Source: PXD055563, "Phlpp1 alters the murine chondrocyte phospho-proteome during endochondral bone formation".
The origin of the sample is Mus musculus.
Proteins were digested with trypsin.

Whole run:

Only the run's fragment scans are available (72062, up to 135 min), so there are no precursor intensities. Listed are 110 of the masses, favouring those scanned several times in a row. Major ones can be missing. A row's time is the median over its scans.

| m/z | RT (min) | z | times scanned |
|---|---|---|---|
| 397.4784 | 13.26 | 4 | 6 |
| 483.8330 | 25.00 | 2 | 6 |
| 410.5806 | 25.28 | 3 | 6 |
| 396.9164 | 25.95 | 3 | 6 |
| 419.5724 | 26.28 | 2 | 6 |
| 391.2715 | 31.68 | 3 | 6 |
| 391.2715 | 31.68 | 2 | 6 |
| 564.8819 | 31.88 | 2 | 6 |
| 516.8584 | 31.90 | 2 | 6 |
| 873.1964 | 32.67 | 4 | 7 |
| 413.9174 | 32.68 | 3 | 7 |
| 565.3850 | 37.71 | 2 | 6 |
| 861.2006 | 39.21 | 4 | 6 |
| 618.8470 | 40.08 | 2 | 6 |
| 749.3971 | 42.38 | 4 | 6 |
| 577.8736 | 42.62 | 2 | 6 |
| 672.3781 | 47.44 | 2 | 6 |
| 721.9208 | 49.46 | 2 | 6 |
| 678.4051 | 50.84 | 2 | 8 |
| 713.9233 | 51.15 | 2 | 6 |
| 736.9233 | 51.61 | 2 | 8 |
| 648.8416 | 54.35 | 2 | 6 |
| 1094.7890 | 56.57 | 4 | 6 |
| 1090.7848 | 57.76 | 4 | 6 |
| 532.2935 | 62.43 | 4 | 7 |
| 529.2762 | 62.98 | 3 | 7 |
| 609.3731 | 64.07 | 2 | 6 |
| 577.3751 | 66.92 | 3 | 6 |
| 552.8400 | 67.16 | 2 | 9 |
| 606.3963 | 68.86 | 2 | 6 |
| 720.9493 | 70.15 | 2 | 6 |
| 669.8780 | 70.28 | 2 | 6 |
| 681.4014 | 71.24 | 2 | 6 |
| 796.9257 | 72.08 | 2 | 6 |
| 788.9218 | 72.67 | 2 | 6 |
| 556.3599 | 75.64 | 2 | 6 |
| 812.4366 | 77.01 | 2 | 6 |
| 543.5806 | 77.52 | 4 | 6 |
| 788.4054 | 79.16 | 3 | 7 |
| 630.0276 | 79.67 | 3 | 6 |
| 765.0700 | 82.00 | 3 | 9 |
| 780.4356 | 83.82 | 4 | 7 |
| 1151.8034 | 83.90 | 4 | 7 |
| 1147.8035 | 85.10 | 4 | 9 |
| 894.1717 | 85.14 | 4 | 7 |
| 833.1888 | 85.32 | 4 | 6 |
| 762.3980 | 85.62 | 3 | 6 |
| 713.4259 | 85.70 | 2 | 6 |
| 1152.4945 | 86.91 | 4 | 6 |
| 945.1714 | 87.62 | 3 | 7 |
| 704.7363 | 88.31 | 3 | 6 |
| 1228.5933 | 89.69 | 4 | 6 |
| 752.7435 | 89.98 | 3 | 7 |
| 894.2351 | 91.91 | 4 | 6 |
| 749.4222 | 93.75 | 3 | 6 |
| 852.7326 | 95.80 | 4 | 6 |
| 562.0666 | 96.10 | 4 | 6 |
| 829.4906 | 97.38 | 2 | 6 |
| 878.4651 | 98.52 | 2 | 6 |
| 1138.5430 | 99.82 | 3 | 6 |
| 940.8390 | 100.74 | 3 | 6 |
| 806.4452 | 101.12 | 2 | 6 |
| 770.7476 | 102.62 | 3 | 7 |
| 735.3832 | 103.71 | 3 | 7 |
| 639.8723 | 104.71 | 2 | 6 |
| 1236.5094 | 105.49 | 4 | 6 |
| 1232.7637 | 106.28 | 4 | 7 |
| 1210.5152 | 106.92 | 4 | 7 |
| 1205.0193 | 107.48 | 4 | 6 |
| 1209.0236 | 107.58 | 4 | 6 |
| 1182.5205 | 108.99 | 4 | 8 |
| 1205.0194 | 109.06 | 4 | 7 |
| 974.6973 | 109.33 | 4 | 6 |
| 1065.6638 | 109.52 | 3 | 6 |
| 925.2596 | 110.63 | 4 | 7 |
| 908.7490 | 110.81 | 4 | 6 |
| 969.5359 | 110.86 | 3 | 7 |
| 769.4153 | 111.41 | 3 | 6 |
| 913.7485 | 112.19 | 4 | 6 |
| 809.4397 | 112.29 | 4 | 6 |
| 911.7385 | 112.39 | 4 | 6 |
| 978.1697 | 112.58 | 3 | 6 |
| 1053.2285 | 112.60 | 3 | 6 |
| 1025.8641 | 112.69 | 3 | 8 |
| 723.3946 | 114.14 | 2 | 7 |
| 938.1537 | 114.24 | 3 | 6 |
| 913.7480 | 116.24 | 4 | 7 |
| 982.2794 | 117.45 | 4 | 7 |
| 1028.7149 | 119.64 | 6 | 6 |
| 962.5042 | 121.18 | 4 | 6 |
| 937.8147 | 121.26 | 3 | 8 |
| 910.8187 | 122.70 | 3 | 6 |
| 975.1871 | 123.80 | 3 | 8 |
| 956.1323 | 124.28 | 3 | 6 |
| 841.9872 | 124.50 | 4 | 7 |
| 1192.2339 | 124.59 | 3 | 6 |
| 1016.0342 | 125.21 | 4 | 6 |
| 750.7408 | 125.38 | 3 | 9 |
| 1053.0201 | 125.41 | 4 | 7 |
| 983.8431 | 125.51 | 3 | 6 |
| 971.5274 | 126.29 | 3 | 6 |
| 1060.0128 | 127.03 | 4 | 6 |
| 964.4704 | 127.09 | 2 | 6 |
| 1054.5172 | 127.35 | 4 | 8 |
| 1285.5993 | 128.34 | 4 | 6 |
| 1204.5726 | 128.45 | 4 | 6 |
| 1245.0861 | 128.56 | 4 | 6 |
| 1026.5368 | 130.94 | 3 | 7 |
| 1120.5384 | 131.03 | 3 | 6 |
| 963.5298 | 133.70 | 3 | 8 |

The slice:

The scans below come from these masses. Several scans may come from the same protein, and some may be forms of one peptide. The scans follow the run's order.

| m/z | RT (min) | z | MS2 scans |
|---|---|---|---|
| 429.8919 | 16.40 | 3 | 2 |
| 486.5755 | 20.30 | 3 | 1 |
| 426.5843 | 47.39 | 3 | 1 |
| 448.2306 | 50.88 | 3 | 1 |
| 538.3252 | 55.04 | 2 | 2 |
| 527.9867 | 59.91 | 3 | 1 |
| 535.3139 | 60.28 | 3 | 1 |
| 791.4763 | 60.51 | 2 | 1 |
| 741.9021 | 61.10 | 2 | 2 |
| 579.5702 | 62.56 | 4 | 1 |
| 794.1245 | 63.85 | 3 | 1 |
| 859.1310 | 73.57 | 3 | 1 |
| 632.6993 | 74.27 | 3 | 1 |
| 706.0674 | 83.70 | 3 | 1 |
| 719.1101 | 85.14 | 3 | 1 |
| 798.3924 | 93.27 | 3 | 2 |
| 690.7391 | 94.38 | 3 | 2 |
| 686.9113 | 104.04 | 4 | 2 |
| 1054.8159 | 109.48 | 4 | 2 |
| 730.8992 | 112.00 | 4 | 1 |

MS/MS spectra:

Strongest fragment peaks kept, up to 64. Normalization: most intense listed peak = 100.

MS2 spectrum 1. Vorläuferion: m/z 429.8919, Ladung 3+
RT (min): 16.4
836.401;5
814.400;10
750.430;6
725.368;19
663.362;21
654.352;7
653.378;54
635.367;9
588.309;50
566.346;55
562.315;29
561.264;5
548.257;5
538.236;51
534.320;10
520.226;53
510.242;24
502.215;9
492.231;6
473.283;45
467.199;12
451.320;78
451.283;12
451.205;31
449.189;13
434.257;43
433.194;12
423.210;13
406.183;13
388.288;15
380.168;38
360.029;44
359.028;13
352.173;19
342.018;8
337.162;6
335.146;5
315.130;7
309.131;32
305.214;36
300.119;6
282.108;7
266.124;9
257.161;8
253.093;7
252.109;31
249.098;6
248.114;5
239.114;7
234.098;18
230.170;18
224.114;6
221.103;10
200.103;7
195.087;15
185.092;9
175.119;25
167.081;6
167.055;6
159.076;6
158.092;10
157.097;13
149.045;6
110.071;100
Peak annotations:
| m/z | ion |
|---|---|
| 451.320 | y1 +K[+304.2071] |
| 566.346 | y2 +D |
| 653.378 | y3 +S |
| 750.430 | y4 +P |
| 252.109 | b3 +GGH |
| 309.131 | b4 +G |
| 380.168 | b5 +A |
| 451.205 | b6 +A |
| 538.236 | b7 +S |
| 635.367 | y3-H2O |
| 234.098 | b3-H2O |
| 433.194 | b6-H2O |
| 520.226 | b7-H2O |
| 224.114 | a3 |
| 352.173 | a5 |
| 423.210 | a6 |
| 510.242 | a7 |
| 157.097 | SP-CO internal |
| 159.076 | AS internal |
| 167.081 | SP-H2O internal |
| 185.092 | SP internal |
| 195.087 | GH internal |
| 200.103 | GAA internal |
| 266.124 | HGA internal |
| 282.108 | PSD-H2O internal |
| 300.119 | PSD internal |
| 337.162 | HGAA internal |
| 110.071 | imm H |
| 305.214 | intact tag |
Top candidate: GGHGAASPSDK[+304.2071]
Confidence in the match: secure, 99%
Also possible: none in contention

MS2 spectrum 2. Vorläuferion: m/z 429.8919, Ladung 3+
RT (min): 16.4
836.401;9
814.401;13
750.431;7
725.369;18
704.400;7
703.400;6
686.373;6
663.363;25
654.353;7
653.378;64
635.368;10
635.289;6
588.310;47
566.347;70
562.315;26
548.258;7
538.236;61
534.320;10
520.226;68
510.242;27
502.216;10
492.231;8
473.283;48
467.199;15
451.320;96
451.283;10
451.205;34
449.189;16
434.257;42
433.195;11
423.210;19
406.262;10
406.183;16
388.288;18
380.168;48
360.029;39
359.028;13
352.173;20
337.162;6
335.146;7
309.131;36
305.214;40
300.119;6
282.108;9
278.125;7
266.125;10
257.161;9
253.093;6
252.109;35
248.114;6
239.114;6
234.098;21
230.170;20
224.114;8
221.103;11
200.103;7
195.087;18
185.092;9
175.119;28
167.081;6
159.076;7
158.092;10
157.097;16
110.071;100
Same precursor as scan 1 and at about the same time. Recurring here: that scan's b4, b5, b6, b7, y1, y2, y3 and y4.
Peak annotations:
| m/z | ion |
|---|---|
| 451.320 | y1 +K[+304.2071] |
| 566.347 | y2 +D |
| 653.378 | y3 +S |
| 750.431 | y4 +P |
| 252.109 | b3 +GGH |
| 309.131 | b4 +G |
| 380.168 | b5 +A |
| 451.205 | b6 +A |
| 538.236 | b7 +S |
| 635.289 | b8 +P |
| 635.368 | y3-H2O |
| 234.098 | b3-H2O |
| 433.195 | b6-H2O |
| 520.226 | b7-H2O |
| 224.114 | a3 |
| 352.173 | a5 |
| 423.210 | a6 |
| 510.242 | a7 |
| 157.097 | SP-CO internal |
| 159.076 | AS internal |
| 167.081 | SP-H2O internal |
| 185.092 | SP internal |
| 195.087 | GH internal |
| 200.103 | GAA internal |
| 266.125 | HGA internal |
| 282.108 | PSD-H2O internal |
| 300.119 | PSD internal |
| 337.162 | HGAA internal |
| 110.071 | imm H |
| 305.214 | intact tag |
Top candidate: GGHGAASPSDK[+304.2071]
Confidence in the match: secure, 99%
Also possible: none in contention

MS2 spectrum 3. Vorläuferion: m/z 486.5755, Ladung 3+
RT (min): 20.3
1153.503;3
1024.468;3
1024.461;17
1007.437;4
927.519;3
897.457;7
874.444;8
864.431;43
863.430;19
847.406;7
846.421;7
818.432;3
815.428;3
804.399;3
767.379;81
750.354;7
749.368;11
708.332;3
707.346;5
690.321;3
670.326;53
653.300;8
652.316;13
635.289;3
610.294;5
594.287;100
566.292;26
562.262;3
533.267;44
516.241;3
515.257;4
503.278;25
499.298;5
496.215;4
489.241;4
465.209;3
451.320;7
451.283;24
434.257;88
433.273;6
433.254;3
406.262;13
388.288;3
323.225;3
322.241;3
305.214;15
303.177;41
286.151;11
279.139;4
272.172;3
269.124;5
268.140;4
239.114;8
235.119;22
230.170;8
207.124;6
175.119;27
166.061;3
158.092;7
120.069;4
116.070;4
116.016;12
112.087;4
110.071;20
Peak annotations:
| m/z | ion |
|---|---|
| 175.119 | y1 +R |
| 303.177 | y2 +Q |
| 533.267 | y4 +TE |
| 670.326 | y5 +H |
| 767.379 | y6 +P |
| 864.431 | y7 +P |
| 1024.461 | y8 +C[+57.0215] |
| 434.257 | b1 +[+304.2071]-E |
| 594.287 | b2 +C[+57.0215] |
| 158.092 | y1-NH3 |
| 286.151 | y2-NH3 |
| 515.257 | y4-H2O |
| 516.241 | y4-NH3 |
| 652.316 | y5-H2O |
| 653.300 | y5-NH3 |
| 749.368 | y6-H2O |
| 750.354 | y6-NH3 |
| 846.421 | y7-H2O |
| 847.406 | y7-NH3 |
| 1007.437 | y8-NH3 |
| 406.262 | a1 |
| 566.292 | a2 |
| 207.124 | PH-CO internal |
| 235.119 | PH internal |
| 239.114 | HT internal |
| 465.209 | PHTE internal |
| 496.215 | HTEQ internal |
| 562.262 | PPHTE internal |
| 690.321 | PPHTEQ internal |
| 110.071 | imm H |
| 112.087 | imm R-NH3 |
| 305.214 | intact tag |
Top candidate: [+304.2071]-EC[+57.0215]PPHTEQR
Confidence in the match: secure, 99%
Also possible: none in contention

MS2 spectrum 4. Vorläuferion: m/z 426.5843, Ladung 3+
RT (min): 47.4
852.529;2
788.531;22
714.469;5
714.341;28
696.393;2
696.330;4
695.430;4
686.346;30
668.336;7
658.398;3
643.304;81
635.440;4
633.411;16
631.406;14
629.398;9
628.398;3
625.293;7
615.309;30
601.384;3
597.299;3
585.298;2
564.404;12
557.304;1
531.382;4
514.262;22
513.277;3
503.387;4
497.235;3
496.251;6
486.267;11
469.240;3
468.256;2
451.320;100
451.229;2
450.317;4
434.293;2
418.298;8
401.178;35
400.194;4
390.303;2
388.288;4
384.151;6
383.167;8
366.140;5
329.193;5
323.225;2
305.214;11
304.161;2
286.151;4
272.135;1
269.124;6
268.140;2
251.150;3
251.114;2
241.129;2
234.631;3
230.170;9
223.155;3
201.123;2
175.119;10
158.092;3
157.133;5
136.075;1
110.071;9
Peak annotations:
| m/z | ion |
|---|---|
| 451.320 | y1 +K[+304.2071] |
| 564.404 | y2 +L |
| 635.440 | y3 +A |
| 286.151 | b2 +ER |
| 401.178 | b3 +D |
| 514.262 | b4 +I |
| 643.304 | b5 +E |
| 714.341 | b6 +A |
| 434.293 | y1-NH3 |
| 268.140 | b2-H2O |
| 269.124 | b2-NH3 |
| 383.167 | b3-H2O |
| 384.151 | b3-NH3 |
| 496.251 | b4-H2O |
| 497.235 | b4-NH3 |
| 625.293 | b5-H2O |
| 696.330 | b6-H2O |
| 486.267 | a4 |
| 615.309 | a5 |
| 686.346 | a6 |
| 272.135 | RD internal |
| 305.214 | intact tag |
Top candidate: ERDIEALK[+304.2071]
Confidence in the match: secure, 99%
Also possible: none in contention

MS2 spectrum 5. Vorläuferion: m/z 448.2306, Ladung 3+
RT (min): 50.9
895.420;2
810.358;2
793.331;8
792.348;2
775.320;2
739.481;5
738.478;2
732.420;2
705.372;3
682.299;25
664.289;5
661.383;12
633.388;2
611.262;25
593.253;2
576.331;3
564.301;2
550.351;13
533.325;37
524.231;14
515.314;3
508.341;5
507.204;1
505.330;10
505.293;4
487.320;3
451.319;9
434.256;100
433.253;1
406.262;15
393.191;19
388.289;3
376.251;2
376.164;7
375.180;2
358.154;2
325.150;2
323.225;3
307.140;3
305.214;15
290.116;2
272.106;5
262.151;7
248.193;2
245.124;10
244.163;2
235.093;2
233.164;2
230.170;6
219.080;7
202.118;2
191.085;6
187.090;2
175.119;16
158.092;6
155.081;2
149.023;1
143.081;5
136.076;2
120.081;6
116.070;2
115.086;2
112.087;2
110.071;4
Peak annotations:
| m/z | ion |
|---|---|
| 175.119 | y1 +R |
| 262.151 | y2 +S |
| 393.191 | y3 +M |
| 524.231 | y4 +M |
| 611.262 | y5 +S |
| 682.299 | y6 +A |
| 810.358 | y7 +Q |
| 434.256 | b1 +[+304.2071]-E |
| 533.325 | b2 +V |
| 661.383 | b3 +Q |
| 732.420 | b4 +A |
| 158.092 | y1-NH3 |
| 245.124 | y2-NH3 |
| 375.180 | y3-H2O |
| 376.164 | y3-NH3 |
| 507.204 | y4-NH3 |
| 593.253 | y5-H2O |
| 664.289 | y6-H2O |
| 792.348 | y7-H2O |
| 793.331 | y7-NH3 |
| 515.314 | b2-H2O |
| 406.262 | a1 |
| 505.330 | a2 |
| 633.388 | a3 |
| 191.085 | SM-CO internal |
| 219.080 | SM internal |
| 272.106 | ASM-H2O internal |
| 290.116 | ASM internal |
| 112.087 | imm R-NH3 |
| 305.214 | intact tag |
Top candidate: [+304.2071]-EVQASMMSR
Confidence in the match: secure, 99%
Also possible: none in contention

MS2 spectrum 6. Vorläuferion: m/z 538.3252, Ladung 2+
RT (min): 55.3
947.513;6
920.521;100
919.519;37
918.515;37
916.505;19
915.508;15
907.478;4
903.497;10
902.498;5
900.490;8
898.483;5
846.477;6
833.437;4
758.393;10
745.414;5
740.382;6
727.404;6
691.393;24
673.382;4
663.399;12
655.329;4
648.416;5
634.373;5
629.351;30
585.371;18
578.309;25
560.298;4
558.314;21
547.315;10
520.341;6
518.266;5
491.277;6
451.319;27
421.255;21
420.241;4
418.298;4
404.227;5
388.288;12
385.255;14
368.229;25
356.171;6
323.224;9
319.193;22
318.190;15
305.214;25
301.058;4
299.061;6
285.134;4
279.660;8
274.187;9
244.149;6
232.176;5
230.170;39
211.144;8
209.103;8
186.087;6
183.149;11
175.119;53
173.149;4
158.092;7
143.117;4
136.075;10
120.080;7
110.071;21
Peak annotations:
| m/z | ion |
|---|---|
| 175.119 | y1 +R |
| 385.255 | y3 +PI |
| 585.371 | y5 +SI |
| 491.277 | b2 +[+304.2071]-GE |
| 578.309 | b3 +S |
| 691.393 | b4 +I |
| 158.092 | y1-NH3 |
| 368.229 | y3-NH3 |
| 560.298 | b3-H2O |
| 673.382 | b4-H2O |
| 663.399 | a4 |
| 305.214 | intact tag |
Top candidate: [+304.2071]-GESIPIR
Confidence in the match: probable, 90%
Also possible: none in contention

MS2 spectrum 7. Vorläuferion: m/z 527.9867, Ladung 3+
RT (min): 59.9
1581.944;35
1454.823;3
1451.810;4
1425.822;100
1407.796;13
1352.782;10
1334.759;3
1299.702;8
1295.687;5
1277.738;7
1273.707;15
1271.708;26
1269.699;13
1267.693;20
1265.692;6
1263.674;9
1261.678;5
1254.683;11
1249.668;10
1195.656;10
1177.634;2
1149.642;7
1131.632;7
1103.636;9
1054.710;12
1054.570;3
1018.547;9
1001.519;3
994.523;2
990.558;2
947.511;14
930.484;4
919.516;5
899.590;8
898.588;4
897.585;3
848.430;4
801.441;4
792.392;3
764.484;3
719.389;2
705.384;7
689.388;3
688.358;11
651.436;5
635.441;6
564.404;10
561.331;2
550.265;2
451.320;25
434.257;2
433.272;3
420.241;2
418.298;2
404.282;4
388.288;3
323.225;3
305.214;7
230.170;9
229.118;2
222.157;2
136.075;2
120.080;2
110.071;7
Compared with scan 4, the neutral mass is about 304.21 Da heavier. The peaks in common include scan 4's y1, y2 and y3. Shifted by that mass: that scan's b3 to 705.384, b5 to 947.511, b6 to 1018.547.
Peak annotations:
| m/z | ion |
|---|---|
| 451.320 | y1 +K[+304.2071] |
| 564.404 | y2 +L |
| 635.441 | y3 +A |
| 764.484 | y4 +E |
| 434.257 | b1 +[+304.2071]-E |
| 705.384 | b3 +RD |
| 947.511 | b5 +IE |
| 1018.547 | b6 +A |
| 1131.632 | b7 +L |
| 688.358 | b3-NH3 |
| 801.441 | b4-NH3 |
| 930.484 | b5-NH3 |
| 1001.519 | b6-NH3 |
| 919.516 | a5 |
| 990.558 | a6 |
| 1103.636 | a7 |
| 1581.944 | precursor |
| 305.214 | intact tag |
Top candidate: [+304.2071]-ERDIEALK[+304.2071]
Confidence in the match: secure, 99%
Also possible: none in contention

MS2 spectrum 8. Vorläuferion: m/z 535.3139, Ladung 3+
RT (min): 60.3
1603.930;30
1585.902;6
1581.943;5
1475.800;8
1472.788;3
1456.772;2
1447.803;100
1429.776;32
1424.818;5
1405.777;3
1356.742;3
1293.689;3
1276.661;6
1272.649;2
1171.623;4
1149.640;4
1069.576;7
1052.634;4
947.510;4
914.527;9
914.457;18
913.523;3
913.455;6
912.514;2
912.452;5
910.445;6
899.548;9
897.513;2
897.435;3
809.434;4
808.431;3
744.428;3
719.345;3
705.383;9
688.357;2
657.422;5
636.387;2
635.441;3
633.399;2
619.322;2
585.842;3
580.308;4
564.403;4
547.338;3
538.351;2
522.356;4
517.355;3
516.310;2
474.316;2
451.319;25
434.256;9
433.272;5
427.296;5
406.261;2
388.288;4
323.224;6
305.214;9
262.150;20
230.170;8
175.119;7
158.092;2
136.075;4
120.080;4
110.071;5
Peak annotations:
| m/z | ion |
|---|---|
| 451.319 | y1 +K[+304.2071] |
| 564.403 | y2 +L |
| 635.441 | y3 +A |
| 899.548 | y5 +IE[+21.9819] |
| 585.842 | y7++ +RD |
| 434.256 | b1 +[+304.2071]-E |
| 705.383 | b3 +RD |
| 688.357 | b3-NH3 |
| 406.261 | a1 |
| 1603.930 | precursor |
| 305.214 | intact tag |
Top candidate: [+304.2071]-ERDIEALK[+304.2071] with a sodium ion in place of a proton (+21.982 Da); the site is not settled
Confidence in the match: uncertain, 40%
Also possible: none in contention

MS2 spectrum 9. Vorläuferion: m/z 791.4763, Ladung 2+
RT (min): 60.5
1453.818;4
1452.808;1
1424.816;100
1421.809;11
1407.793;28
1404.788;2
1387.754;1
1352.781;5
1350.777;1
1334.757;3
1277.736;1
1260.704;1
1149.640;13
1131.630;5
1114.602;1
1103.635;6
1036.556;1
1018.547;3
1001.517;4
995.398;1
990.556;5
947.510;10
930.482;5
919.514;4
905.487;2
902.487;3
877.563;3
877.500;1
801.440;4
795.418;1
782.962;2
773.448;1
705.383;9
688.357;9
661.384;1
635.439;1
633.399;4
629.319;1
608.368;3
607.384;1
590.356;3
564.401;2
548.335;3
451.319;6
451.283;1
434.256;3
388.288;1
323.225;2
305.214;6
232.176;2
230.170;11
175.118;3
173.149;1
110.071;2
The same neutral mass as scan 7, in a different charge state. Recurring here: that scan's b1, b3, b5, b6, b7, y1, y2 and y3.
Peak annotations:
| m/z | ion |
|---|---|
| 451.319 | y1 +K[+304.2071] |
| 564.401 | y2 +L |
| 635.439 | y3 +A |
| 877.563 | y5 +IE |
| 434.256 | b1 +[+304.2071]-E |
| 590.356 | b2 +R |
| 705.383 | b3 +D |
| 947.510 | b5 +IE |
| 1018.547 | b6 +A |
| 1131.630 | b7 +L |
| 688.357 | b3-NH3 |
| 801.440 | b4-NH3 |
| 930.482 | b5-NH3 |
| 1001.517 | b6-NH3 |
| 1114.602 | b7-NH3 |
| 919.514 | a5 |
| 990.556 | a6 |
| 1103.635 | a7 |
| 782.962 | precursor-NH3++ |
| 305.214 | intact tag |
Top candidate: [+304.2071]-ERDIEALK[+304.2071]
Confidence in the match: secure, 99%
Also possible: none in contention

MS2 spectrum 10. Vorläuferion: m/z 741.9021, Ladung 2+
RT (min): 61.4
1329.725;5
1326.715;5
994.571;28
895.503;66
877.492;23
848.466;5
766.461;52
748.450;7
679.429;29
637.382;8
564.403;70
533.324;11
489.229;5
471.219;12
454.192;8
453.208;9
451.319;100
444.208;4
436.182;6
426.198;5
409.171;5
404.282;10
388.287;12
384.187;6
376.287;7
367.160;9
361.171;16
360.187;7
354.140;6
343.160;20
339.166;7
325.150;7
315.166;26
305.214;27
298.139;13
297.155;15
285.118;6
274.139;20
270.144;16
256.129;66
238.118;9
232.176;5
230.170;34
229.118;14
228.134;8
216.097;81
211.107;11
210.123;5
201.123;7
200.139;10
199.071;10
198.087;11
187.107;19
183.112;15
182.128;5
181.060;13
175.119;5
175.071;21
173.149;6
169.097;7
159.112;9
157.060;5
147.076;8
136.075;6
Peak annotations:
| m/z | ion |
|---|---|
| 451.319 | y1 +K[+304.2071] |
| 564.403 | y2 +L |
| 679.429 | y3 +D |
| 766.461 | y4 +S |
| 895.503 | y5 +E |
| 994.571 | y6 +V |
| 175.071 | b2 +SS |
| 274.139 | b3 +V |
| 361.171 | b4 +S |
| 489.229 | b5 +Q |
| 748.450 | y4-H2O |
| 877.492 | y5-H2O |
| 157.060 | b2-H2O |
| 256.129 | b3-H2O |
| 343.160 | b4-H2O |
| 471.219 | b5-H2O |
| 147.076 | a2 |
| 159.112 | SV-CO internal |
| 169.097 | SV-H2O internal |
| 187.107 | SV internal |
| 198.087 | SQ-H2O internal |
| 200.139 | QV-CO internal |
| 201.123 | VE-CO internal |
| 211.107 | VE-H2O internal |
| 216.097 | SQ internal |
| 228.134 | QV internal |
| 229.118 | VE internal |
| 297.155 | VSQ-H2O internal |
| 315.166 | VSQ internal |
| 444.208 | SQVE internal |
| 305.214 | intact tag |
Top candidate: SSVSQVESDLK[+304.2071]
Confidence in the match: secure, 99%
Also possible: none in contention

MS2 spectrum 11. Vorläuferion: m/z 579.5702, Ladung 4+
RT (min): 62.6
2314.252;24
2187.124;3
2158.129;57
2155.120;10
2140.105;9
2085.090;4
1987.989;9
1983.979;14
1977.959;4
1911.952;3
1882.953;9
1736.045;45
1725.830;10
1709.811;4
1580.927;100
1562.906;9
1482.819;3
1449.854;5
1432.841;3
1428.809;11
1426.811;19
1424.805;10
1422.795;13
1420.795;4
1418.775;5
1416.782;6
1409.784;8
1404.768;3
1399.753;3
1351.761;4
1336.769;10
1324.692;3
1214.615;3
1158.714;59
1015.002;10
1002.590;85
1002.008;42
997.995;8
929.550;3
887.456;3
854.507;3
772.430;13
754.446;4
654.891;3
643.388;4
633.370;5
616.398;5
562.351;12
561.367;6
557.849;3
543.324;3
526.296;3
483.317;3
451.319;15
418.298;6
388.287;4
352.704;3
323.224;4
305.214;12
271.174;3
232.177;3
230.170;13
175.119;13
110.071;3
Peak annotations:
| m/z | ion |
|---|---|
| 451.319 | y1 +K[+304.2071] |
| 1482.819 | y11 |
| 352.704 | b3++ +[+304.2071]-QRD |
| 561.367 | y2-H2O |
| 562.351 | y2-NH3 |
| 305.214 | intact tag |
Top candidate: [+304.2071]-QRDELGQGLQGVEQK[+304.2071] + a sodium ion in place of a proton (+21.982 Da) (site open)
Confidence in the match: outside chance, 35%
Also possible: none in contention

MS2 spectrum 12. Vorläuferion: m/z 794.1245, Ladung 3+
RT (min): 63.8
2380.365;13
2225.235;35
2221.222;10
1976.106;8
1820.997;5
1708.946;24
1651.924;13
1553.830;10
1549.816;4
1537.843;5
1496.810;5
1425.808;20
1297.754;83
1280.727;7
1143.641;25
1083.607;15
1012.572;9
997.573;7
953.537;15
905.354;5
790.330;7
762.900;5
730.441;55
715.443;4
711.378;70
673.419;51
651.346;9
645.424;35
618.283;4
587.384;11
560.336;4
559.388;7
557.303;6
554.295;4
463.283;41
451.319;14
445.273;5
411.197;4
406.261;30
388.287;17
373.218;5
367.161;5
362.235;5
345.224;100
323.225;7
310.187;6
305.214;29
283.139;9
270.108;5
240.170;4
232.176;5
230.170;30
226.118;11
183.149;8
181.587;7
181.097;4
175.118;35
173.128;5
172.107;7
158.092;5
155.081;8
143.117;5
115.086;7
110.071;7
Peak annotations:
| m/z | ion |
|---|---|
| 175.118 | y1 +R |
| 345.224 | y3 +GL |
| 557.303 | y5 +PD |
| 711.378 | y7 +PG |
| 1297.754 | y10 +PGK[+304.2071] |
| 1425.808 | y12 +GA |
| 406.261 | b1 +[+304.2071]-T |
| 463.283 | b2 +G |
| 560.336 | b3 +P |
| 673.419 | b4 +I |
| 730.441 | b5 +G |
| 1012.572 | b8 +PQG |
| 1083.607 | b9 +A |
| 158.092 | y1-NH3 |
| 1280.727 | y10-NH3 |
| 445.273 | b2-H2O |
| 645.424 | a4 |
| 2380.365 | precursor |
| 155.081 | GP internal |
| 226.118 | PQ internal |
| 270.108 | GPD internal |
| 283.139 | GPQ internal |
| 367.161 | PGPD internal |
| 587.384 | PGK[+304.2071] internal |
| 305.214 | intact tag |
Top candidate: [+304.2071]-TGPIGPQGAPGK[+304.2071]PGPDGLR
Confidence in the match: secure, 99%
Also possible: none in contention

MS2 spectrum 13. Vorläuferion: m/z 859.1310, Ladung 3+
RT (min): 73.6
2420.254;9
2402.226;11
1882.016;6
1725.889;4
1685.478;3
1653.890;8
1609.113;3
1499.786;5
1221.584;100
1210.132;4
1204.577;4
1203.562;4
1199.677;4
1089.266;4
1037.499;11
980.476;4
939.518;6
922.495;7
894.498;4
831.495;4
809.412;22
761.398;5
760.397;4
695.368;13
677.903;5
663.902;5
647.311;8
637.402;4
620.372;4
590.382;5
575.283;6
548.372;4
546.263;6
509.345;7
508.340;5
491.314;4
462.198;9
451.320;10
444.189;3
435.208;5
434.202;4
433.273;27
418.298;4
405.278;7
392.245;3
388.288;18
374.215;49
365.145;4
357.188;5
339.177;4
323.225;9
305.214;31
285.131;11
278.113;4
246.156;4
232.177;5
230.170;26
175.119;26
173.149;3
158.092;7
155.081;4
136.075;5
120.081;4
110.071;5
Peak annotations:
| m/z | ion |
|---|---|
| 175.119 | y1 +R |
| 246.156 | y2 +A |
| 374.215 | y3 +Q |
| 546.263 | y5 +GD |
| 647.311 | y6 +T |
| 760.397 | y7 +I |
| 980.476 | y9 +GY |
| 1037.499 | y10 +G |
| 1221.584 | y12 +PS |
| 1653.890 | y13 +K[+304.2071] |
| 433.273 | b1 +[+304.2071]-Q |
| 695.368 | b3 +FD |
| 809.412 | b4 +N |
| 922.495 | b5 +L |
| 677.903 | b6++ +K[+304.2071] |
| 158.092 | y1-NH3 |
| 357.188 | y3-NH3 |
| 405.278 | a1 |
| 894.498 | a5 |
| 278.113 | GGY internal |
| 365.145 | SGGY internal |
| 462.198 | PSGGY internal |
| 575.283 | PSGGYI internal |
| 120.081 | imm F |
| 136.075 | imm Y |
| 305.214 | intact tag |
Top candidate: [+304.2071]-QFDNLK[+304.2071]PSGGYITGDQAR
Confidence in the match: secure, 99%
Also possible: none in contention

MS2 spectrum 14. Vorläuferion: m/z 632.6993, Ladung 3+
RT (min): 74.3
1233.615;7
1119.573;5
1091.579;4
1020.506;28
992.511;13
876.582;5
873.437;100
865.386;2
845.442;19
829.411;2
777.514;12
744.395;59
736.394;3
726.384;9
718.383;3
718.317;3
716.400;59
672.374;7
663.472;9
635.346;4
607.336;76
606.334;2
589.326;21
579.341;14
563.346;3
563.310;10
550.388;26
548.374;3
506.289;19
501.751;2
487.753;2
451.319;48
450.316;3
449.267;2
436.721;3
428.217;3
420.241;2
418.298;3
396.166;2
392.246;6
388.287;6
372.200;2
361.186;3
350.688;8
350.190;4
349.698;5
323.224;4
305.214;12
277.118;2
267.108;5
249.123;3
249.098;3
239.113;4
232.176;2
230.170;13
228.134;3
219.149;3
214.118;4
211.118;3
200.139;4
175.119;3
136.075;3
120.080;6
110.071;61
Peak annotations:
| m/z | ion |
|---|---|
| 451.319 | y1 +K[+304.2071] |
| 550.388 | y2 +V |
| 663.472 | y3 +L |
| 777.514 | y4 +N |
| 876.582 | y5 +V |
| 392.246 | b1 +[+304.2071]-S |
| 506.289 | b2 +N |
| 607.336 | b3 +T |
| 744.395 | b4 +H |
| 873.437 | b5 +E |
| 1020.506 | b6 +F |
| 1119.573 | b7 +V |
| 1233.615 | b8 +N |
| 589.326 | b3-H2O |
| 726.384 | b4-H2O |
| 428.217 | b5-H2O++ |
| 501.751 | b6-H2O++ |
| 579.341 | a3 |
| 716.400 | a4 |
| 845.442 | a5 |
| 992.511 | a6 |
| 1091.579 | a7 |
| 200.139 | NL-CO internal |
| 211.118 | TH-CO internal |
| 214.118 | VN internal |
| 228.134 | NL internal |
| 239.113 | TH internal |
| 249.098 | HE-H2O internal |
| 249.123 | EF-CO internal |
| 267.108 | HE internal |
| 277.118 | EF internal |
| 361.186 | FVN internal |
| 110.071 | imm H |
| 120.080 | imm F |
| 305.214 | intact tag |
Top candidate: [+304.2071]-SNTHEFVNLVK[+304.2071]
Confidence in the match: secure, 99%
Also possible: none in contention

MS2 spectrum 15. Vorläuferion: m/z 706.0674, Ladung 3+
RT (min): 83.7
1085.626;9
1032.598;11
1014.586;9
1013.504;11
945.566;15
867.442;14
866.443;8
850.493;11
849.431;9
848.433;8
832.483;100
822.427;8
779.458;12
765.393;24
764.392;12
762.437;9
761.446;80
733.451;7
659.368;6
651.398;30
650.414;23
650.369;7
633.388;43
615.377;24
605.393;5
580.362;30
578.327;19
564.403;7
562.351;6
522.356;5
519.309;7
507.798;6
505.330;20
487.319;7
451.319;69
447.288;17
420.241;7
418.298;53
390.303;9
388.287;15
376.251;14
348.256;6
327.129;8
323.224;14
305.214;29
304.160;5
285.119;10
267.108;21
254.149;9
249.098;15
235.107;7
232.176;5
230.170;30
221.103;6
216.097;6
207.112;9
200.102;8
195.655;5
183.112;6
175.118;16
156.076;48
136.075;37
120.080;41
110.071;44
Peak annotations:
| m/z | ion |
|---|---|
| 451.319 | y1 +K[+304.2071] |
| 580.362 | y2 +E |
| 651.398 | y3 +A |
| 779.458 | y4 +Q |
| 850.493 | y5 +A |
| 418.298 | b1 +[+304.2071]-I |
| 505.330 | b2 +S |
| 633.388 | b3 +Q |
| 761.446 | b4 +Q |
| 832.483 | b5 +A |
| 945.566 | b6 +L |
| 1032.598 | b7 +S |
| 562.351 | y2-H2O |
| 762.437 | y4-NH3 |
| 487.319 | b2-H2O |
| 615.377 | b3-H2O |
| 1014.586 | b7-H2O |
| 1085.626 | b8-H2O |
| 390.303 | a1 |
| 605.393 | a3 |
| 733.451 | a4 |
| 200.102 | QA internal |
| 207.112 | AY-CO internal |
| 216.097 | SQ internal |
| 235.107 | AY internal |
| 136.075 | imm Y |
| 305.214 | intact tag |
Top candidate: [+304.2071]-ISQQALSAYAQAEK[+304.2071]
Confidence in the match: secure, 99%
Also possible: none in contention

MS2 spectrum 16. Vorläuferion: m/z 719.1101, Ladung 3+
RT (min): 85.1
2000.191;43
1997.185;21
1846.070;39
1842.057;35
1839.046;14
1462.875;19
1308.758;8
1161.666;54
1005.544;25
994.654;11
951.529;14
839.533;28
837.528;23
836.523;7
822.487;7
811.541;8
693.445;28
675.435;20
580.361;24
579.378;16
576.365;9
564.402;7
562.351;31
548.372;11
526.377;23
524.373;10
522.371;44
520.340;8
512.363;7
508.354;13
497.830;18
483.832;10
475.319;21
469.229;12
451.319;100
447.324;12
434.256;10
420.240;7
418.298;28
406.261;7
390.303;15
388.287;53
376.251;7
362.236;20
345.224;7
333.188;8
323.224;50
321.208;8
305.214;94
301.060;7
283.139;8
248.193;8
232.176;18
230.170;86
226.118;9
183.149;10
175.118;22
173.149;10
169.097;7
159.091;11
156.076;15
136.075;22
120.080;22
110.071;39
Peak annotations:
| m/z | ion |
|---|---|
| 451.319 | y1 +K[+304.2071] |
| 580.361 | y2 +E |
| 693.445 | y3 +L |
| 822.487 | y4 +E |
| 951.529 | y5 +E |
| 1161.666 | y7 +PL |
| 362.236 | b1 +[+304.2071]-G |
| 475.319 | b2 +L |
| 562.351 | b3 +S |
| 994.654 | b4 +K[+304.2071] |
| 497.830 | b4++ |
| 1462.875 | b8 |
| 675.435 | y3-H2O |
| 447.324 | a2 |
| 469.229 | PLEE internal |
| 305.214 | intact tag |
Top candidate: [+304.2071]-GLSK[+304.2071]PLEELEK[+304.2071]
Confidence in the match: secure, 99%
Also possible: none in contention

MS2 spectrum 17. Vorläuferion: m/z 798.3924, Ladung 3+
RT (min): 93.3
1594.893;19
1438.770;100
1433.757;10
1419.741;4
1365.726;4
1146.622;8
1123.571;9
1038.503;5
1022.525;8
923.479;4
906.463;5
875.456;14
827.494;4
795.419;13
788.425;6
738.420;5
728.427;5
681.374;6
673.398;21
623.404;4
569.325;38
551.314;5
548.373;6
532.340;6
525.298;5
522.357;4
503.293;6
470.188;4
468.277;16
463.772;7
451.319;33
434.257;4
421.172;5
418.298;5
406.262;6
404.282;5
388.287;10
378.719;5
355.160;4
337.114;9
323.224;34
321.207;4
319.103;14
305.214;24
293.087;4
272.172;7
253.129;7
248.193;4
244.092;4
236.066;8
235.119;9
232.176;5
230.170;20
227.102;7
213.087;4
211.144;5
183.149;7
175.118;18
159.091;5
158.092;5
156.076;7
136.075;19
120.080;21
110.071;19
Peak annotations:
| m/z | ion |
|---|---|
| 175.118 | y1 +R |
| 503.293 | y4 +TLN |
| 673.398 | y6 +GL |
| 788.425 | y7 +D |
| 875.456 | y8 +S |
| 1022.525 | y9 +F |
| 1123.571 | y10 +T |
| 468.277 | b1 +[+304.2071]-Y |
| 569.325 | b2 +T |
| 795.419 | b4 +PE |
| 923.479 | b5 +Q |
| 1038.503 | b6 +D |
| 158.092 | y1-NH3 |
| 551.314 | b2-H2O |
| 355.160 | PEQ internal |
| 470.188 | PEQD internal |
| 120.080 | imm F |
| 136.075 | imm Y |
| 305.214 | intact tag |
Top candidate: [+304.2071]-YTPEQDTMTFSDGLTLNR
Confidence in the match: secure, 99%
Also possible: none in contention

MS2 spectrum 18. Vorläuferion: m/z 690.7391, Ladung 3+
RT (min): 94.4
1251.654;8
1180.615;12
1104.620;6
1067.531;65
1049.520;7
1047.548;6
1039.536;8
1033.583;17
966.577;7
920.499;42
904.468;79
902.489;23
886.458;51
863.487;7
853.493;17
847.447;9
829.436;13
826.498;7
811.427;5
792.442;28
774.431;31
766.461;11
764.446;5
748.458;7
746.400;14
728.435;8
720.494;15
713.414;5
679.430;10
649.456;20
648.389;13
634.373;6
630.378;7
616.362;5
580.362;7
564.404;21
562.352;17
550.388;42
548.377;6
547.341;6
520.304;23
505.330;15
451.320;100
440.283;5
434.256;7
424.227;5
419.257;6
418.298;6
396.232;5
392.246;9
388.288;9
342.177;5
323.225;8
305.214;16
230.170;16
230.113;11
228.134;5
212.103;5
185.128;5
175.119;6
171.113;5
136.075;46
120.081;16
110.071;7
Peak annotations:
| m/z | ion |
|---|---|
| 451.320 | y1 +K[+304.2071] |
| 564.404 | y2 +L |
| 679.430 | y3 +D |
| 766.461 | y4 +S |
| 853.493 | y5 +S |
| 966.577 | y6 +L |
| 392.246 | b1 +[+304.2071]-S |
| 505.330 | b2 +L |
| 562.352 | b3 +G |
| 792.442 | b5 +ET |
| 920.499 | b6 +Q |
| 1033.583 | b7 +L |
| 1104.620 | b8 +A |
| 748.458 | y4-H2O |
| 774.431 | b5-H2O |
| 902.489 | b6-H2O |
| 764.446 | a5 |
| 305.214 | intact tag |
Top candidate: [+304.2071]-SLGETQLALSSDLK[+304.2071]
Confidence in the match: secure, 99%
Also possible: none in contention

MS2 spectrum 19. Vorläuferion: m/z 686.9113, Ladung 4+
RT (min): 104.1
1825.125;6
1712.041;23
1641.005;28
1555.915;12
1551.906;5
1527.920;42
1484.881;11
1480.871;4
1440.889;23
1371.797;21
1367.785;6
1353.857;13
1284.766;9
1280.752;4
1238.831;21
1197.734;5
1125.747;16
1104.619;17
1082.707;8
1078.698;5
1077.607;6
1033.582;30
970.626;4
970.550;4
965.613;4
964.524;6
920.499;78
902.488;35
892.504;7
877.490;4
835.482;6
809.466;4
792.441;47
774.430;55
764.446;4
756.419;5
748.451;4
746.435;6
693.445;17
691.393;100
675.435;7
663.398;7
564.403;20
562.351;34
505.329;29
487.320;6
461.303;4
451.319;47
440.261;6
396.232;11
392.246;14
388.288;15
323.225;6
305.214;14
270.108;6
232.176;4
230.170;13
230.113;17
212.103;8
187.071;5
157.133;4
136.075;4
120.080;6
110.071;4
Relative to scan 18, this peptide measures about 674.42 Da heavier. Recurring here: that scan's b2, b3, b5, b6, b7, b8, y1 and y2. Moved by the same mass: that scan's y3 to 1353.857 (y6 here), y4 to 1440.889 (y7 here), y5 to 1527.920 (y8 here), y6 to 1641.005 (y9 here).
Peak annotations:
| m/z | ion |
|---|---|
| 451.319 | y1 +K[+304.2071] |
| 564.403 | y2 +L |
| 693.445 | y3 +E |
| 1125.747 | y4 +K[+304.2071] |
| 1238.831 | y5 +L |
| 1353.857 | y6 +D |
| 1440.889 | y7 +S |
| 1527.920 | y8 +S |
| 1641.005 | y9 +L |
| 1712.041 | y10 +A |
| 1825.125 | y11 +L |
| 392.246 | b1 +[+304.2071]-S |
| 505.329 | b2 +L |
| 562.351 | b3 +G |
| 691.393 | b4 +E |
| 792.441 | b5 +T |
| 920.499 | b6 +Q |
| 1033.582 | b7 +L |
| 1104.619 | b8 +A |
| 675.435 | y3-H2O |
| 487.320 | b2-H2O |
| 774.430 | b5-H2O |
| 902.488 | b6-H2O |
| 663.398 | a4 |
| 764.446 | a5 |
| 892.504 | a6 |
| 187.071 | GE internal |
| 212.103 | TQ-H2O internal |
| 230.113 | TQ internal |
| 748.451 | SDLK[+304.2071] internal |
| 305.214 | intact tag |
Top candidate: [+304.2071]-SLGETQLALSSDLK[+304.2071]ELK[+304.2071]
Confidence in the match: secure, 99%
Also possible: none in contention

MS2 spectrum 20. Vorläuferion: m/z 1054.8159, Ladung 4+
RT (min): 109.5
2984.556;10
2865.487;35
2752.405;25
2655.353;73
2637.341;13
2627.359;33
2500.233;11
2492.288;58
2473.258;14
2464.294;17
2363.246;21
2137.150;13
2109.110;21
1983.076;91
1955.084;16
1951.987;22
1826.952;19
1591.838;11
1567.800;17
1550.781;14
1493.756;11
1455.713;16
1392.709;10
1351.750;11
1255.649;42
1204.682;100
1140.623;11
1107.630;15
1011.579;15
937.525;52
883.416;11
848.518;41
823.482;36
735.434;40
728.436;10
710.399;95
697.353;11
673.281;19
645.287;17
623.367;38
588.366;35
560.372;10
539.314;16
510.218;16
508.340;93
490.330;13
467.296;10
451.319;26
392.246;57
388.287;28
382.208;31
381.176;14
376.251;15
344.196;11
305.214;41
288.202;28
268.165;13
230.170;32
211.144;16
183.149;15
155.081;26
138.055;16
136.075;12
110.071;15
Peak annotations:
| m/z | ion |
|---|---|
| 451.319 | y1 +K[+304.2071] |
| 508.340 | y2 +G |
| 623.367 | y3 +D |
| 710.399 | y4 +S |
| 823.482 | y5 +L |
| 937.525 | y6 +N |
| 1107.630 | y8 +GI |
| 1204.682 | y9 +P |
| 1351.750 | y10 +F |
| 392.246 | b1 +[+304.2071]-S |
| 588.366 | b3 +PV |
| 735.434 | b4 +F |
| 848.518 | b5 +L |
| 1011.579 | b6 +Y |
| 1140.623 | b7 +E |
| 1255.649 | b8 +D |
| 1392.709 | b9 +H |
| 1493.756 | b10 +T |
| 1550.781 | b11 +G |
| 1983.076 | b12 +K[+304.2071] |
| 2137.150 | b14 +PG |
| 2363.246 | b16 +PE |
| 2492.288 | b17 +E |
| 2655.353 | b18 +Y |
| 2752.405 | b19 +P |
| 2865.487 | b20 +L |
| 490.330 | y2-H2O |
| 2637.341 | b18-H2O |
| 560.372 | a3 |
| 1955.084 | a12 |
| 2464.294 | a17 |
| 2627.359 | a18 |
| 155.081 | PG internal |
| 183.149 | PL-CO internal |
| 211.144 | PL internal |
| 268.165 | PGI internal |
| 344.196 | PVF internal |
| 381.176 | PGPE internal |
| 382.208 | PGIN internal |
| 510.218 | PGPEE internal |
| 673.281 | PGPEEY internal |
| 728.436 | HTGK[+304.2071] internal |
| 110.071 | imm H |
| 136.075 | imm Y |
| 305.214 | intact tag |
Top candidate: [+304.2071]-SPVFLYEDHTGK[+304.2071]PGPEEYPLFPGINLSDGK[+304.2071]
Confidence in the match: secure, 99%
Also possible: none in contention

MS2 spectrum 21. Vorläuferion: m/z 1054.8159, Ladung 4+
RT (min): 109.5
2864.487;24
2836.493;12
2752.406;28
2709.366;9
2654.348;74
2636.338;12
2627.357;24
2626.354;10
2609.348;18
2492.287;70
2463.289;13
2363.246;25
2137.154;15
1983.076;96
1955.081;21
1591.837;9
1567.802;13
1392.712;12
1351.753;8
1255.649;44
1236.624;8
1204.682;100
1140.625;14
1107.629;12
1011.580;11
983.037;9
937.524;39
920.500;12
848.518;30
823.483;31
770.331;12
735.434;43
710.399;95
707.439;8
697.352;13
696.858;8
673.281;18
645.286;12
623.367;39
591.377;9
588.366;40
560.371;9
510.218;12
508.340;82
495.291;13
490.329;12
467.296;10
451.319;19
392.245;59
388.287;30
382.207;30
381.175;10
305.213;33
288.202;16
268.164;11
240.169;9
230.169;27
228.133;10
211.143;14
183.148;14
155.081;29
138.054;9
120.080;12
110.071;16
Same precursor as scan 20 and at about the same time. The peaks in common include scan 20's y2, y3, y4, y5, y6, y8, y9 and y10.
Peak annotations:
| m/z | ion |
|---|---|
| 451.319 | y1 +K[+304.2071] |
| 508.340 | y2 +G |
| 623.367 | y3 +D |
| 710.399 | y4 +S |
| 823.483 | y5 +L |
| 937.524 | y6 +N |
| 1107.629 | y8 +GI |
| 1204.682 | y9 +P |
| 1351.753 | y10 +F |
| 392.245 | b1 +[+304.2071]-S |
| 588.366 | b3 +PV |
| 735.434 | b4 +F |
| 848.518 | b5 +L |
| 1011.580 | b6 +Y |
| 1140.625 | b7 +E |
| 1255.649 | b8 +D |
| 1392.712 | b9 +H |
| 696.858 | b9++ |
| 1983.076 | b12 +TGK[+304.2071] |
| 2137.154 | b14 +PG |
| 2363.246 | b16 +PE |
| 2492.287 | b17 +E |
| 2752.406 | b19 +YP |
| 490.329 | y2-H2O |
| 920.500 | y6-NH3 |
| 983.037 | b12-H2O++ |
| 560.371 | a3 |
| 707.439 | a4 |
| 1955.081 | a12 |
| 155.081 | PG internal |
| 183.148 | PL-CO internal |
| 211.143 | PL internal |
| 228.133 | IN internal |
| 268.164 | PGI internal |
| 381.175 | PGPE internal |
| 382.207 | PGIN internal |
| 495.291 | PGINL internal |
| 510.218 | PGPEE internal |
| 591.377 | TGK[+304.2071] internal |
| 673.281 | PGPEEY internal |
| 110.071 | imm H |
| 120.080 | imm F |
| 305.213 | intact tag |
Top candidate: [+304.2071]-SPVFLYEDHTGK[+304.2071]PGPEEYPLFPGINLSDGK[+304.2071]
Confidence in the match: secure, 99%
Also possible: none in contention

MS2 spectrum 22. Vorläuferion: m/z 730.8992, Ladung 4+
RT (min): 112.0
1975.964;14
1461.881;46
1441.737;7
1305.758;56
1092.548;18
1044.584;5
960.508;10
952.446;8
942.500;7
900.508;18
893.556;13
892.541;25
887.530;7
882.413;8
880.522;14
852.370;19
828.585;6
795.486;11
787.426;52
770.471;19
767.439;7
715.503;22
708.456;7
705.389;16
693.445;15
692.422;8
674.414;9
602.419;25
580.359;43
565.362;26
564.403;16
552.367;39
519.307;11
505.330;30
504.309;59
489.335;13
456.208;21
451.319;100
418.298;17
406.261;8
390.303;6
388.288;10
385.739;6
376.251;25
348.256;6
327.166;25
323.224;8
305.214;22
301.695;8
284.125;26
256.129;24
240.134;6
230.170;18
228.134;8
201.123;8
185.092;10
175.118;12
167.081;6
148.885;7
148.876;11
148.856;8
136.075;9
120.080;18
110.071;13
Peak annotations:
| m/z | ion |
|---|---|
| 451.319 | y1 +K[+304.2071] |
| 552.367 | y2 +T |
| 708.456 | y4 +GV |
| 795.486 | y5 +S |
| 892.541 | y6 +P |
| 376.251 | b1 +[+304.2071]-A |
| 504.309 | b2 +Q |
| 787.426 | b5 +PAD |
| 900.508 | b6 +L |
| 348.256 | a1 |
| 284.125 | PAD internal |
| 110.071 | imm H |
| 120.080 | imm F |
| 305.214 | intact tag |
Top candidate: [+304.2071]-AQPADLLEM[+15.9949]LDFHNLPSGVTK[+304.2071]
Confidence in the match: favoured, 70%
Also possible: [+304.2071]-AQPADLLEMLDFH[+15.9949]NLPSGVTK[+304.2071] (outside chance, 20%)
The fragments leave the site open.

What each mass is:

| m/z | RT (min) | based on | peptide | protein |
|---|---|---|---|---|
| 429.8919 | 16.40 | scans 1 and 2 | GGHGAASPSDK[+304.2071] | Ckap4 |
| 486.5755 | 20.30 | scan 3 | [+304.2071]-EC[+57.0215]PPHTEQR | Cops7b |
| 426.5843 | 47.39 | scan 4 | ERDIEALK[+304.2071] | Ckap4 |
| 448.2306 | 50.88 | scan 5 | [+304.2071]-EVQASMMSR | Ckap4 |
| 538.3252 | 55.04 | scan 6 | [+304.2071]-GESIPIR | Vps26a (or a close relative) |
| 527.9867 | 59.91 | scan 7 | [+304.2071]-ERDIEALK[+304.2071] | Ckap4 |
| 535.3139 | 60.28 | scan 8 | [+304.2071]-ERDIEALK[+304.2071] with a sodium ion in place of a proton (+21.982 Da); the site is not settled (only a guess) | Ckap4, if the peptide is right |
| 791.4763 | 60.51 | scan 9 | [+304.2071]-ERDIEALK[+304.2071] | Ckap4 |
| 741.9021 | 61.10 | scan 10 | SSVSQVESDLK[+304.2071] | Ckap4 |
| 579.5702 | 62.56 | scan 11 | [+304.2071]-QRDELGQGLQGVEQK[+304.2071], carrying a sodium ion in place of a proton (+21.982 Da) at an undetermined site (only a guess) | Ckap4, if the peptide is right |
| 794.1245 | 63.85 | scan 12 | [+304.2071]-TGPIGPQGAPGK[+304.2071]PGPDGLR | Col5a1 |
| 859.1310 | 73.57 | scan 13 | [+304.2071]-QFDNLK[+304.2071]PSGGYITGDQAR | Itsn2 |
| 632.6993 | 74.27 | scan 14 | [+304.2071]-SNTHEFVNLVK[+304.2071] | Vps26a |
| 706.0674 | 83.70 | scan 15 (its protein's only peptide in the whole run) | [+304.2071]-ISQQALSAYAQAEK[+304.2071] | Ttc5 (rests on one peptide) |
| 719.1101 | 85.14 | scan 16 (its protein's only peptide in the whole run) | [+304.2071]-GLSK[+304.2071]PLEELEK[+304.2071] | Ncor2 (rests on one peptide) |
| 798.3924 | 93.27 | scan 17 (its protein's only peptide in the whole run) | [+304.2071]-YTPEQDTMTFSDGLTLNR | Rarb (or a close relative) (rests on one peptide) |
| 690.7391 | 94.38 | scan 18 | [+304.2071]-SLGETQLALSSDLK[+304.2071] | Ckap4 |
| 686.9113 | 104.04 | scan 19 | [+304.2071]-SLGETQLALSSDLK[+304.2071]ELK[+304.2071] | Ckap4 |
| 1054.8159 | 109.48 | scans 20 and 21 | [+304.2071]-SPVFLYEDHTGK[+304.2071]PGPEEYPLFPGINLSDGK[+304.2071] | Col5a1 |
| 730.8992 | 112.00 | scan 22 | [+304.2071]-AQPADLLEM[+15.9949]LDFHNLPSGVTK[+304.2071] (site uncertain) | Col5a1 |

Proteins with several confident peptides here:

- Scans 1, 2, 4, 5, 7, 9, 10, 18 and 19: 6 peptides of Cytoskeleton-associated protein 4 (Ckap4, Q8BMK4). These scans cover residues 11-21, 275-291, 450-466 and 514-524 of its 575 residues. Scans 8 and 11 may belong here too.
- Scans 6 and 14: 2 peptides of Vacuolar protein sorting-associated protein 26A (Vps26a, P40336). These scans cover residues 83-93 and 243-249 of its 327 residues. 1 of the peptides could also come from a close relative.
- Scans 12, 20, 21 and 22: 3 peptides of Collagen alpha-1(V) chain (Col5a1, O88207). These scans cover residues 37-57, 135-164 and 1422-1440 of its 1838 residues.